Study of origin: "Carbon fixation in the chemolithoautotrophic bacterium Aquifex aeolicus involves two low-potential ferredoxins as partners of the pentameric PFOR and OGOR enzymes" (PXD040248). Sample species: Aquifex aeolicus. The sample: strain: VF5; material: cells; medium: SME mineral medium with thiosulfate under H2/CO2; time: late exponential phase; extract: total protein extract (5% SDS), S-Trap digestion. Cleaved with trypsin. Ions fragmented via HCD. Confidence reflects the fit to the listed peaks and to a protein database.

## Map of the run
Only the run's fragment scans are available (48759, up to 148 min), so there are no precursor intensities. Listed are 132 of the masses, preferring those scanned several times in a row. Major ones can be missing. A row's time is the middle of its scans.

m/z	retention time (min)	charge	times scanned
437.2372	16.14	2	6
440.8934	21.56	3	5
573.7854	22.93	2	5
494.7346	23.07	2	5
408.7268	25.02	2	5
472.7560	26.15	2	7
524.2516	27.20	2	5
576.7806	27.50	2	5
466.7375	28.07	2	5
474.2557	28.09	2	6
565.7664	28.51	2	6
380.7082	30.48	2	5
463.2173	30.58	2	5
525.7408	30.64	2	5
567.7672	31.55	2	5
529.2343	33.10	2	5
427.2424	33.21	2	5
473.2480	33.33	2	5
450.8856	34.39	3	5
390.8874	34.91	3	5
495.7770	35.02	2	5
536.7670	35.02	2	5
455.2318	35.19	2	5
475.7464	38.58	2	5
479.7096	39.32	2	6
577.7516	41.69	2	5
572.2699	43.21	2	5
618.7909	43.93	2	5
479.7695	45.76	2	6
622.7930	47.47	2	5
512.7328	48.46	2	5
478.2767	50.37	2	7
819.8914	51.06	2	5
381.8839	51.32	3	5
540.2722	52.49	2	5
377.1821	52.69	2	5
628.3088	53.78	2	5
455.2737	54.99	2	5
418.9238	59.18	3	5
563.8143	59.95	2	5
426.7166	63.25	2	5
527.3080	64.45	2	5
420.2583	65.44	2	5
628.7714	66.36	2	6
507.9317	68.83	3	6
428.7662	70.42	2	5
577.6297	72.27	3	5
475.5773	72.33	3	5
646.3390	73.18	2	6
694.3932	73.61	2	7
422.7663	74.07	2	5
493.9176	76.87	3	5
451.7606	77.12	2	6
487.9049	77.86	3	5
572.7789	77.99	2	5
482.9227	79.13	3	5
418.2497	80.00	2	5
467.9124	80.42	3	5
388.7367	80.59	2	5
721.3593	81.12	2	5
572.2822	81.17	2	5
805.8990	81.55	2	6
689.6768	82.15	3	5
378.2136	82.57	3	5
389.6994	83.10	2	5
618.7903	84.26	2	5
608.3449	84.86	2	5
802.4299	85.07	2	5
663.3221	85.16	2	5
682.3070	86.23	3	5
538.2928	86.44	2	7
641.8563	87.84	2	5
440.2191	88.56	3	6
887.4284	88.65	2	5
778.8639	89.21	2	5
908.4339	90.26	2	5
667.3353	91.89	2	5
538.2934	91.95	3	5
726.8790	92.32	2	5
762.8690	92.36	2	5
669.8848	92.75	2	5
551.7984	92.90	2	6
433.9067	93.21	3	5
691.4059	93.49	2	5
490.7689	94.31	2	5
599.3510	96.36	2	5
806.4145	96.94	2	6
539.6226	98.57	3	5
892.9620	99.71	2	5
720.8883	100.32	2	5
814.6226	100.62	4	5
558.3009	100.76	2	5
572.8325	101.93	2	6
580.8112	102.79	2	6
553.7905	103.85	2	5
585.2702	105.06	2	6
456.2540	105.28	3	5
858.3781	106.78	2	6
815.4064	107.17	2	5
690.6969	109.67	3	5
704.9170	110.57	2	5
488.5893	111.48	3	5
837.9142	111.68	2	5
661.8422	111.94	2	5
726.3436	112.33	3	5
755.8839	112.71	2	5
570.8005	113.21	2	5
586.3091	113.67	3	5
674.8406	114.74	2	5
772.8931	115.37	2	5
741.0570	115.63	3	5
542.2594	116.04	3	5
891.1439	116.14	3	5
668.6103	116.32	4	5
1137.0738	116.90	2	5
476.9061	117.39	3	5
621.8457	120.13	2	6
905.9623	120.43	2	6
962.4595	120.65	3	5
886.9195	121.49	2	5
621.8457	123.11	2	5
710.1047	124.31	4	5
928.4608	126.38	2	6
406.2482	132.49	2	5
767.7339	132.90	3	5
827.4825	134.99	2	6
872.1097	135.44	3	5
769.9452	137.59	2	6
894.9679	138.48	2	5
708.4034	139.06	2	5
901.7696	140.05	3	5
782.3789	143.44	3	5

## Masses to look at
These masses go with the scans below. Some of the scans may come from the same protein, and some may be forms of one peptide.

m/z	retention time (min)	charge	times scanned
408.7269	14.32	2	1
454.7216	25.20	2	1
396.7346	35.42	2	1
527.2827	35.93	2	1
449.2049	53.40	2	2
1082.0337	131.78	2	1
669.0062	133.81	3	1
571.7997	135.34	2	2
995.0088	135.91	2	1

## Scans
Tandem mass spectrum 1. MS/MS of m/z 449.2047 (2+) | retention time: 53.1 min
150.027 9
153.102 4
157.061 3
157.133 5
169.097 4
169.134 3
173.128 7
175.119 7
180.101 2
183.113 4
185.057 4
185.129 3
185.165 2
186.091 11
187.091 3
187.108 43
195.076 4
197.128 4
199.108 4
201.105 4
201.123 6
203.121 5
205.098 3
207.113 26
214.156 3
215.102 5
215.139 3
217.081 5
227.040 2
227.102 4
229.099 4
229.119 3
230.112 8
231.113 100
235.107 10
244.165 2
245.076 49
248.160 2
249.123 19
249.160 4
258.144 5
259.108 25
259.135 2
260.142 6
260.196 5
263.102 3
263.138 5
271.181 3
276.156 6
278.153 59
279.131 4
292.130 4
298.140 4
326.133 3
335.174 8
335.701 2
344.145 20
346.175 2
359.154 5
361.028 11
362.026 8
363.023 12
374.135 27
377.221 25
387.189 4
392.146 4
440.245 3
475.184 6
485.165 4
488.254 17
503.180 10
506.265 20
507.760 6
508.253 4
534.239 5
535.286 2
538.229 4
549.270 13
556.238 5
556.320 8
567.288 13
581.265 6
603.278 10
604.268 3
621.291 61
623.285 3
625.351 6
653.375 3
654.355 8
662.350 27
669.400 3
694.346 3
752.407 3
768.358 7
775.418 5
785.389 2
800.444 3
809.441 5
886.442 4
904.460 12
Assignment: EFDEVMK
Confidence: 0.99
From: DUF505 domain-containing protein (aq_752, O66955)
Peak identities: 249.123 -> a2; 259.108 -> b2-H2O; 260.142 -> y2-H2O; 278.153 -> y2; 326.133 -> internal-DEV-H2O; 344.145 -> internal-DEV; 374.135 -> b3-H2O; 377.221 -> y3; 392.146 -> b3; 475.184 -> internal-DEVM; 488.254 -> y4-H2O; 503.180 -> b4-H2O; 506.265 -> y4; 603.278 -> y5-H2O; 604.268 -> y5-NH3; 621.291 -> y5; 768.358 -> y6

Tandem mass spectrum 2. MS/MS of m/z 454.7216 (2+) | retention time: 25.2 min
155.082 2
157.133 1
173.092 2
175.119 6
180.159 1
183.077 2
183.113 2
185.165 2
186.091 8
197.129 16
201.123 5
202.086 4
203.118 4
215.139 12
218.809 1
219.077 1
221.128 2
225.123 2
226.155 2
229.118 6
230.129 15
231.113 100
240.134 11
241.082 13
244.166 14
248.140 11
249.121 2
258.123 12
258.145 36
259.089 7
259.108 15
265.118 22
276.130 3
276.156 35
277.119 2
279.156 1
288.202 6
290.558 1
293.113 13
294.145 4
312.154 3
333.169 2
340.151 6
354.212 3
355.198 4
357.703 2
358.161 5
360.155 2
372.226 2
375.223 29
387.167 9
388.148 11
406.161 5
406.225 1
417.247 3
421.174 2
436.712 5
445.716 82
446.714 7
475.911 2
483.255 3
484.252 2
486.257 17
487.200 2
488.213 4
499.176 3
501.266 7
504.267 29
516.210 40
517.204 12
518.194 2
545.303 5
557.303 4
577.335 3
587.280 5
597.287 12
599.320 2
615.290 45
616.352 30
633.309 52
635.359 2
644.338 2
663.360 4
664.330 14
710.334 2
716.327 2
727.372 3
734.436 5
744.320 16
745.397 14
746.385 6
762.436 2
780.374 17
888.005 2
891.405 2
Assignment: QFEEVEK
Confidence: 0.99
From: DUF505 domain-containing protein (aq_752, O66955)
Peak identities: 201.123 -> internal-EV-CO; 229.118 -> internal-EV; 248.140 -> a2; 249.121 -> internal-FE-CO; 258.123 -> b2-H2O; 258.145 -> y2-H2O; 259.108 -> b2-NH3; 276.130 -> b2; 276.156 -> y2; 277.119 -> internal-FE; 340.151 -> internal-EEV-H2O; 358.161 -> internal-EEV; 375.223 -> y3; 387.167 -> b3-H2O; 388.148 -> b3-NH3; 406.161 -> internal-FEE; 445.716 -> parent-H2O^2; 486.257 -> y4-H2O; 487.200 -> internal-EEVE; 504.267 -> y4; 516.210 -> b4-H2O; 615.290 -> y5-H2O; 633.309 -> y5; 744.320 -> b6-H2O; 780.374 -> y6

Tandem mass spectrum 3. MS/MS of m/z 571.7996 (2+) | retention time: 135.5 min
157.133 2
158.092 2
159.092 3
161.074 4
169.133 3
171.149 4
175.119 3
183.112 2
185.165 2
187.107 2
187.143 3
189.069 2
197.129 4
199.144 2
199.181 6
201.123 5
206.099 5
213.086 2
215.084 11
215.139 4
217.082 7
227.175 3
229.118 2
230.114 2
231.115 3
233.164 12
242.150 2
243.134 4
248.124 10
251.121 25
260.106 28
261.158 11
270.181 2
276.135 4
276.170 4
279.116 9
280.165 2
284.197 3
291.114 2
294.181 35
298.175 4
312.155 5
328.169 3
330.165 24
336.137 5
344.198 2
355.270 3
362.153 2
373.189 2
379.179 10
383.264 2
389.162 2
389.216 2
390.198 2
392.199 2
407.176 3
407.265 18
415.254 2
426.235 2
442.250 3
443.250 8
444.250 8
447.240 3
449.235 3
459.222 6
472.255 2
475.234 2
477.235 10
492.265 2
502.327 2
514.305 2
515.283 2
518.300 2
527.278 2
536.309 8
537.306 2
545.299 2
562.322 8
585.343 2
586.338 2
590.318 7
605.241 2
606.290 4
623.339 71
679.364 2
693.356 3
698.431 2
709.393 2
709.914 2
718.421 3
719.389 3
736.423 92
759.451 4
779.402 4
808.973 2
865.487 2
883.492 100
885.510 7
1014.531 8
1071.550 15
Assignment: AGMFLSELFK
Confidence: 0.99
From: DUF505 domain-containing protein (aq_752, O66955)
Peak identities: 161.074 -> internal-GM-CO; 183.112 -> internal-LS-H2O; 189.069 -> internal-GM; 201.123 -> internal-LS; 215.139 -> internal-EL-CO; 217.082 -> internal-SE; 233.164 -> internal-FL-CO; 243.134 -> internal-EL; 251.121 -> internal-MF-CO; 260.106 -> b3; 261.158 -> internal-FL; 276.170 -> y2-H2O; 279.116 -> internal-MF; 294.181 -> y2; 312.155 -> internal-LSE-H2O; 330.165 -> internal-LSE; 336.137 -> internal-GMF; 379.179 -> a4; 389.162 -> b4-H2O; 392.199 -> internal-MFL; 407.176 -> b4; 407.265 -> y3; 442.250 -> y7^2; 443.250 -> internal-LSEL; 477.235 -> internal-FLSE; 518.300 -> y4-H2O; 527.278 -> y9-H2O^2; 536.309 -> y4; 623.339 -> y5; 736.423 -> y6; 865.487 -> y7-H2O; 883.492 -> y7; 1014.531 -> y8; 1071.550 -> y9

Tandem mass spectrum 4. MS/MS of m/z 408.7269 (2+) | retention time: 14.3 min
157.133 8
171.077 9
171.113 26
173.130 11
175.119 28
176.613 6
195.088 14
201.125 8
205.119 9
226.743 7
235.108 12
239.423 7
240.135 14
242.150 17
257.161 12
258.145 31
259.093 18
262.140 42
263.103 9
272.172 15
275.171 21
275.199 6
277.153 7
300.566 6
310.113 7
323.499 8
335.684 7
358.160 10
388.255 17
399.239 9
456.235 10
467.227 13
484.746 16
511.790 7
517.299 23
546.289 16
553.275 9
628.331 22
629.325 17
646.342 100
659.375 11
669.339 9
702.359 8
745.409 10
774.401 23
Assignment: AVEEIQK
Confidence: 0.99
From: DUF505 domain-containing protein (aq_752, O66955)
Peak identities: 171.113 -> b2; 257.161 -> y2-H2O; 258.145 -> y2-NH3; 275.171 -> y2; 358.160 -> internal-VEE; 388.255 -> y3; 517.299 -> y4; 628.331 -> y5-H2O; 646.342 -> y5; 745.409 -> y6

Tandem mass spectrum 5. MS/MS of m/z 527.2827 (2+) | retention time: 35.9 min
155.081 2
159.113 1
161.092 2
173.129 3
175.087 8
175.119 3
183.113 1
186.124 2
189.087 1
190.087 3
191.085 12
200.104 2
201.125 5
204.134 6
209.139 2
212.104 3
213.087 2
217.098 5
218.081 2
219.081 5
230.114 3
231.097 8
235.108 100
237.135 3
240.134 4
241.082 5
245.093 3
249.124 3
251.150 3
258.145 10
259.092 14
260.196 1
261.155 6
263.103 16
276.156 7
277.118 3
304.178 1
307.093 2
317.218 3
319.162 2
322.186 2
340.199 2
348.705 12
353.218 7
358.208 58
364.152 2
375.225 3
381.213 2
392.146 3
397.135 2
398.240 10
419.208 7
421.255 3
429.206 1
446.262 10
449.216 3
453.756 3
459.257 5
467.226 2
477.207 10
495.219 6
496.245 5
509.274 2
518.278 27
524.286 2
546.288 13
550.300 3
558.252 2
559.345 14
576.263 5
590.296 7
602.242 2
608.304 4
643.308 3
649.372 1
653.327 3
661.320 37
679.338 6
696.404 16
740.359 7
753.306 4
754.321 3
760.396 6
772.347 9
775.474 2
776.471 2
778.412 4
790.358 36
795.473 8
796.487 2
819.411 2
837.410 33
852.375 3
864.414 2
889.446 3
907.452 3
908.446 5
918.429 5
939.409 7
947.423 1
Assignment: EEVHLAVEK
Confidence: 0.99
From: DUF505 domain-containing protein (aq_752, O66955)
Peak identities: 231.097 -> a2; 241.082 -> b2-H2O; 258.145 -> y2-H2O; 259.092 -> b2; 276.156 -> y2; 322.186 -> internal-HLA; 348.705 -> y6^2; 375.225 -> y3; 398.240 -> y7^2; 421.255 -> internal-VHLA; 446.262 -> y4; 453.756 -> y8-H2O^2; 467.226 -> a4; 477.207 -> b4-H2O; 495.219 -> b4; 518.278 -> parent-H2O^2; 559.345 -> y5; 590.296 -> b5-H2O; 608.304 -> b5; 679.338 -> b6; 696.404 -> y6; 760.396 -> b7-H2O; 778.412 -> b7; 795.473 -> y7; 889.446 -> b8-H2O; 907.452 -> b8
Probable second peptide in the scan: DFEDSTPGGK (2+), giving 204.134 -> y2; 261.155 -> y3; 263.103 -> b2; 358.208 -> y4; 392.146 -> b3; 459.257 -> y5; 546.288 -> y6; 661.320 -> y7; 790.358 -> y8

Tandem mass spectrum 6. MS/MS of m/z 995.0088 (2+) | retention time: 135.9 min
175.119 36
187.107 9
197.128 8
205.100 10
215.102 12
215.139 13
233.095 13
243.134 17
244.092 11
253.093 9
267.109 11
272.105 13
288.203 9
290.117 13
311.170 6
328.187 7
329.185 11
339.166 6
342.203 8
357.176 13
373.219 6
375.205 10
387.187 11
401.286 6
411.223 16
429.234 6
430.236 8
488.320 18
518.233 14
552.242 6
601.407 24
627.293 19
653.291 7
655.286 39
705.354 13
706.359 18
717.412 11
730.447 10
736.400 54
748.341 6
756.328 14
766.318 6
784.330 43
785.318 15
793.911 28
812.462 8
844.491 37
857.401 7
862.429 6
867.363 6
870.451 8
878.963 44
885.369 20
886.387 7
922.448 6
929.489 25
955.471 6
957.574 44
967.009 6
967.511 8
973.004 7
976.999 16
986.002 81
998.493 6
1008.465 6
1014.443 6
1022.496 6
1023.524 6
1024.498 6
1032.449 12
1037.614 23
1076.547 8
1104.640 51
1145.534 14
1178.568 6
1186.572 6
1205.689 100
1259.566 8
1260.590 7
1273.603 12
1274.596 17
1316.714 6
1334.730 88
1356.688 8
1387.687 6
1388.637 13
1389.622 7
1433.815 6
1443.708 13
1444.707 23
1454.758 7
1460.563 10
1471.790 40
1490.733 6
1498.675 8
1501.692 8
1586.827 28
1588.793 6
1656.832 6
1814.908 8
Assignment: MTGLDHETFLNELSLLR
Confidence: 0.99
From: DUF505 domain-containing protein (aq_752, O66955)
Peak identities: 175.119 -> y1; 205.100 -> a2; 215.139 -> internal-EL-CO; 233.095 -> b2; 243.134 -> internal-EL; 244.092 -> internal-NE; 253.093 -> internal-DH; 267.109 -> internal-HE; 272.105 -> b3-H2O; 288.203 -> y2; 290.117 -> b3; 339.166 -> internal-LNE-H2O; 357.176 -> internal-LNE; 375.205 -> internal-FLN; 387.187 -> internal-TGLD; 401.286 -> y3; 488.320 -> y4; 518.233 -> b5; 601.407 -> y5; 627.293 -> a6; 655.286 -> b6; 730.447 -> y6; 736.400 -> y12^2; 766.318 -> b7-H2O; 784.330 -> b7; 793.911 -> y13^2; 844.491 -> y7; 867.363 -> b8-H2O; 870.451 -> y15-NH3^2; 878.963 -> y15^2; 885.369 -> b8; 929.489 -> y16^2; 957.574 -> y8; 986.002 -> parent-H2O^2; 1014.443 -> b9-H2O; 1032.449 -> b9; 1104.640 -> y9; 1145.534 -> b10; 1205.689 -> y10; 1259.566 -> b11; 1316.714 -> y11-H2O; 1334.730 -> y11; 1454.758 -> y12-NH3; 1471.790 -> y12; 1501.692 -> b13; 1586.827 -> y13; 1814.908 -> b16

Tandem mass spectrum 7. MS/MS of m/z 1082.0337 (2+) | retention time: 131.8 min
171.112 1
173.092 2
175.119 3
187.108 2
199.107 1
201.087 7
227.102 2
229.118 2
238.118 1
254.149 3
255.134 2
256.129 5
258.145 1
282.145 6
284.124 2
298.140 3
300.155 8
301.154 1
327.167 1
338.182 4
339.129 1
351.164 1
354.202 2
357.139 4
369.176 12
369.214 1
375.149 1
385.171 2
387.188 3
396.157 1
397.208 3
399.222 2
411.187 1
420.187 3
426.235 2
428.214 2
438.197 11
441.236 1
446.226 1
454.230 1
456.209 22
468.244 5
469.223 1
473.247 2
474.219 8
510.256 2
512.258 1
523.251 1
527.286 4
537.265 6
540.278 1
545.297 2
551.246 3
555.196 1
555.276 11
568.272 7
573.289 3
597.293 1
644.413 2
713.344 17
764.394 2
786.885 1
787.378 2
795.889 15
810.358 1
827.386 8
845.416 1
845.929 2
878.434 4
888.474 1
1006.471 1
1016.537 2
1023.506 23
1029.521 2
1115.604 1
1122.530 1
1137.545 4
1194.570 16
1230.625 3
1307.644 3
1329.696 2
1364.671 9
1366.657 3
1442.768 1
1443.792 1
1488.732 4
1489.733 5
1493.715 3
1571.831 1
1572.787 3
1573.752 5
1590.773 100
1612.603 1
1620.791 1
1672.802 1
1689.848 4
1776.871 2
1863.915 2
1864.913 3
Assignment: EAVSSVPEGLGNPVNPFMYR
Confidence: 0.99
From: DUF505 domain-containing protein (aq_752, O66955)
Peak identities: 171.112 -> internal-AV; 173.092 -> a2; 175.119 -> y1; 187.108 -> internal-VS; 199.107 -> internal-PE-CO; 201.087 -> b2; 227.102 -> internal-PE; 258.145 -> internal-AVS; 282.145 -> b3-H2O; 284.124 -> internal-PEG; 300.155 -> b3; 338.182 -> y2; 369.176 -> b4-H2O; 387.188 -> b4; 397.208 -> internal-PEGL; 446.226 -> a5; 454.230 -> internal-PEGLG; 456.209 -> b5-H2O; 469.223 -> y3; 474.219 -> b5; 545.297 -> a6; 555.276 -> b6-H2O; 568.272 -> internal-PEGLGN; 573.289 -> b6; 713.344 -> y5; 786.885 -> y14-H2O^2; 787.378 -> y14-NH3^2; 795.889 -> y14^2; 810.358 -> y6-NH3; 827.386 -> y6; 845.416 -> y15^2; 1023.506 -> y8; 1137.545 -> y9; 1194.570 -> y10; 1307.644 -> y11; 1364.671 -> y12; 1493.715 -> y13; 1573.752 -> y14-NH3; 1590.773 -> y14; 1672.802 -> y15-NH3; 1689.848 -> y15; 1776.871 -> y16; 1863.915 -> y17; 1864.913 -> y17 M+1

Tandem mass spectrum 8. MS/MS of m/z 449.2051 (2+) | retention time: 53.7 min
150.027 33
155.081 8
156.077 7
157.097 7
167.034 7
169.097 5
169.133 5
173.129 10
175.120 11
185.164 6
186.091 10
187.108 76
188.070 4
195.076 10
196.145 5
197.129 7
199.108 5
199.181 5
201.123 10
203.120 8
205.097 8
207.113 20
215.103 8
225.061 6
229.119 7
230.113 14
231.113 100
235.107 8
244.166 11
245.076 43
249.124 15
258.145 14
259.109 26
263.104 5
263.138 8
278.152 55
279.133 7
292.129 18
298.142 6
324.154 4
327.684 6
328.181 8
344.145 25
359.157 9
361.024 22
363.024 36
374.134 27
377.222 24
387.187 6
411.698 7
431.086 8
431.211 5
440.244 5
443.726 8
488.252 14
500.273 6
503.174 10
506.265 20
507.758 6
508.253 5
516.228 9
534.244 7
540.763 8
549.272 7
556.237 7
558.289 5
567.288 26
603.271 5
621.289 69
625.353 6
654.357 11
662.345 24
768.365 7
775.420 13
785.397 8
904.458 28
Same precursor as scan 1. The peaks in common include scan 1's y2, y3, y4, y5 and y6.
Assignment: EFDEVMK
Confidence: 0.99
From: DUF505 domain-containing protein (aq_752, O66955)
Peak identities: 249.124 -> a2; 259.109 -> b2-H2O; 278.152 -> y2; 344.145 -> internal-DEV; 374.134 -> b3-H2O; 377.222 -> y3; 488.252 -> y4-H2O; 503.174 -> b4-H2O; 506.265 -> y4; 603.271 -> y5-H2O; 621.289 -> y5; 768.365 -> y6

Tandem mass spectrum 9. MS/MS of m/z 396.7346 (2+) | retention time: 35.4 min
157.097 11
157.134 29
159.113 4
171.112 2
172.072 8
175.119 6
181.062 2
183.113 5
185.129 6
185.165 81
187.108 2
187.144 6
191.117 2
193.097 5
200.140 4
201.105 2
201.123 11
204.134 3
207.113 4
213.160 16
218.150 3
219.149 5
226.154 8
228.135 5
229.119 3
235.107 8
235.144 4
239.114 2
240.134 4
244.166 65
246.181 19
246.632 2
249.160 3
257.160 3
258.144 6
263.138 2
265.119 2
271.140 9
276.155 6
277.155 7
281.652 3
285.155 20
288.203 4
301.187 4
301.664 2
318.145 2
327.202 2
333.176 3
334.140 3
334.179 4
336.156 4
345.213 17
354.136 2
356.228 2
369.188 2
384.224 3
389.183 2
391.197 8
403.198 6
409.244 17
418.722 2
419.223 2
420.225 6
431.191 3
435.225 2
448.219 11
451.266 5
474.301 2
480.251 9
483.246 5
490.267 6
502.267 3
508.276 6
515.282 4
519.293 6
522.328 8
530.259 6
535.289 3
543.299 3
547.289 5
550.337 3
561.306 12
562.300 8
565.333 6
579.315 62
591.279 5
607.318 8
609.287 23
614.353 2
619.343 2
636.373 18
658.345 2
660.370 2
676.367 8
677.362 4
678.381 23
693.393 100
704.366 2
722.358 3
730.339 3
Assignment: VGNLYVK
Confidence: 0.99
From: DUF505 domain-containing protein (aq_752, O66955)
Peak identities: 157.097 -> b2; 246.181 -> y2; 271.140 -> b3; 285.155 -> internal-GNL; 356.228 -> a4; 384.224 -> b4; 391.197 -> internal-NLY; 409.244 -> y3; 448.219 -> internal-GNLY; 490.267 -> internal-NLYV; 519.293 -> a5; 522.328 -> y4; 530.259 -> b5-NH3; 547.289 -> b5; 619.343 -> y5-NH3; 636.373 -> y5; 676.367 -> y6-NH3; 693.393 -> y6
Probable second peptide in the scan: LVAYTPK (2+), giving 213.160 -> b2; 244.166 -> y2; 345.213 -> y3; 508.276 -> y4; 579.315 -> y5; 678.381 -> y6

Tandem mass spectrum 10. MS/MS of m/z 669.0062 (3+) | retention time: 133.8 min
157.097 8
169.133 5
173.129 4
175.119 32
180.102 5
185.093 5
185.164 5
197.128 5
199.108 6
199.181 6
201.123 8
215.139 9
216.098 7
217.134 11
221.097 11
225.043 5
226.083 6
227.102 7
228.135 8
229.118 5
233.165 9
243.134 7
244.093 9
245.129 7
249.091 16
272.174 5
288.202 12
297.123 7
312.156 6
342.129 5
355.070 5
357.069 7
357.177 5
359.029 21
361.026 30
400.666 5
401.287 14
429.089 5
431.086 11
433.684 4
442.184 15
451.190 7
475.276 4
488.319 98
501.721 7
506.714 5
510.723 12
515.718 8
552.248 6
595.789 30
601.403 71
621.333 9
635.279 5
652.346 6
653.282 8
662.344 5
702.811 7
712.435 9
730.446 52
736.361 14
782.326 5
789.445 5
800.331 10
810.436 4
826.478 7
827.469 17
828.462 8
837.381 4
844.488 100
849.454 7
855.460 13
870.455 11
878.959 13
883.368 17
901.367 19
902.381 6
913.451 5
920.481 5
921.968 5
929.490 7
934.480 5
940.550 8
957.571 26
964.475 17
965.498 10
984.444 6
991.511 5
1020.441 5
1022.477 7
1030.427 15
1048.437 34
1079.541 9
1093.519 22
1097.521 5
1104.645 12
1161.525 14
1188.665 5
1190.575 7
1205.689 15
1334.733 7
Relative to scan 6, this peptide measures about 15.99 Da heavier. The peaks in common include that scan's y6, y7, y8, y9, y10, y11, y15^2 and y16^2. Moved by the same mass: scan 6's b2 to 249.091, b7 to 800.331, b8 to 901.367, b9 to 1048.437, b10 to 1161.525.
Assignment: M[+15.9949]TGLDHETFLNELSLLR
Confidence: 0.99
From: DUF505 domain-containing protein (aq_752, O66955)
Peak identities: 173.129 -> internal-LS-CO; 175.119 -> y1; 185.093 -> b2-CH4SO; 201.123 -> internal-LS; 215.139 -> internal-EL-CO; 216.098 -> internal-NE-CO; 221.097 -> a2; 226.083 -> internal-NE-H2O; 228.135 -> internal-LN; 229.118 -> internal-LD; 243.134 -> internal-EL; 244.093 -> internal-NE; 249.091 -> b2; 288.202 -> y2; 357.177 -> internal-LNE; 400.666 -> b7^2; 401.287 -> y3; 442.184 -> b8-H2O^2; 451.190 -> b8^2; 488.319 -> y4; 515.718 -> b9-H2O^2; 601.403 -> y5; 702.811 -> b12^2; 712.435 -> y6-H2O; 730.446 -> y6; 800.331 -> b7; 826.478 -> y7-H2O; 827.469 -> y7-NH3; 844.488 -> y7; 870.455 -> y15-NH3^2; 878.959 -> y15^2; 883.368 -> b8-H2O; 901.367 -> b8; 920.481 -> y16-H2O^2; 929.490 -> y16^2; 940.550 -> y8-NH3; 957.571 -> y8; 984.444 -> b9-CH4SO; 1020.441 -> a9; 1030.427 -> b9-H2O; 1048.437 -> b9; 1097.521 -> b10-CH4SO; 1104.645 -> y9; 1161.525 -> b10; 1188.665 -> y10-NH3; 1205.689 -> y10; 1334.733 -> y11

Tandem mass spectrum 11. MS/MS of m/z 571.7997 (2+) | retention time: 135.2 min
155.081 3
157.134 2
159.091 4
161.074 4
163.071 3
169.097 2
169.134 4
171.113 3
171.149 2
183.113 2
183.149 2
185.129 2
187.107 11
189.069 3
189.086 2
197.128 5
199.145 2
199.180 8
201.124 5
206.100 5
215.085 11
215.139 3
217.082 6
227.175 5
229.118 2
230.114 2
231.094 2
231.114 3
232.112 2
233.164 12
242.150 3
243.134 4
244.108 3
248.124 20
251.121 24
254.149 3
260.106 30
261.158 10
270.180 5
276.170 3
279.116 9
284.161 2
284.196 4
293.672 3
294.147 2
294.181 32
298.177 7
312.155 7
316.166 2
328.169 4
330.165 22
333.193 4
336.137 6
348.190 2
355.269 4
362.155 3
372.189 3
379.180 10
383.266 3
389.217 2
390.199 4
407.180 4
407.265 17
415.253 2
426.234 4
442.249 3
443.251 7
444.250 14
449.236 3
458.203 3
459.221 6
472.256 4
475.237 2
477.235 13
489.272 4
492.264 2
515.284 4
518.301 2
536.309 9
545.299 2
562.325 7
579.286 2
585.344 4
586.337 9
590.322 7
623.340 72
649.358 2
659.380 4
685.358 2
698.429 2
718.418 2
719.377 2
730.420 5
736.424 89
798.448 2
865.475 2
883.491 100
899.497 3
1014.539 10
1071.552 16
The same precursor as scan 3 and at about the same time. Recurring here: scan 3's y3, y4, y5, y6, y7, y7^2, y8 and y9.
Assignment: AGMFLSELFK
Confidence: 0.99
From: DUF505 domain-containing protein (aq_752, O66955)
Peak identities: 161.074 -> internal-GM-CO; 183.113 -> internal-LS-H2O; 189.069 -> internal-GM; 189.086 -> internal-SE-CO; 201.124 -> internal-LS; 215.139 -> internal-EL-CO; 217.082 -> internal-SE; 232.112 -> a3; 233.164 -> internal-FL-CO; 243.134 -> internal-EL; 251.121 -> internal-MF-CO; 260.106 -> b3; 261.158 -> internal-FL; 276.170 -> y2-H2O; 279.116 -> internal-MF; 294.181 -> y2; 312.155 -> internal-LSE-H2O; 330.165 -> internal-LSE; 336.137 -> internal-GMF; 348.190 -> internal-FLS; 372.189 -> internal-ELF-H2O; 390.199 -> internal-ELF; 407.265 -> y3; 442.249 -> y7^2; 443.251 -> internal-LSEL; 477.235 -> internal-FLSE; 518.301 -> y4-H2O; 536.309 -> y4; 623.340 -> y5; 718.418 -> y6-H2O; 736.424 -> y6; 865.475 -> y7-H2O; 883.491 -> y7; 1014.539 -> y8; 1071.552 -> y9

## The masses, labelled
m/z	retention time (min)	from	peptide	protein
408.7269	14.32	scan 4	AVEEIQK	DUF505 domain-containing protein (O66955)
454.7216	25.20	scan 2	QFEEVEK	DUF505 domain-containing protein (O66955)
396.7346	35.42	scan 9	VGNLYVK	DUF505 domain-containing protein (O66955)
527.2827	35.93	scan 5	EEVHLAVEK	DUF505 domain-containing protein (O66955)
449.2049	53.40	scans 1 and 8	EFDEVMK	DUF505 domain-containing protein (O66955)
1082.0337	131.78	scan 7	EAVSSVPEGLGNPVNPFMYR	DUF505 domain-containing protein (O66955)
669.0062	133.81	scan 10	M[+15.9949]TGLDHETFLNELSLLR	DUF505 domain-containing protein (O66955)
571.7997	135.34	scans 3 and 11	AGMFLSELFK	DUF505 domain-containing protein (O66955)
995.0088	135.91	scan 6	MTGLDHETFLNELSLLR	DUF505 domain-containing protein (O66955)

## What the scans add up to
- Scans 1, 2, 3, 4, 5, 6, 7, 8, 9, 10 and 11: 8 peptides of DUF505 domain-containing protein (aq_752, O66955). These scans cover residues 507-532, 558-577, 585-591, 601-624 and 644-650 of its 656 residues.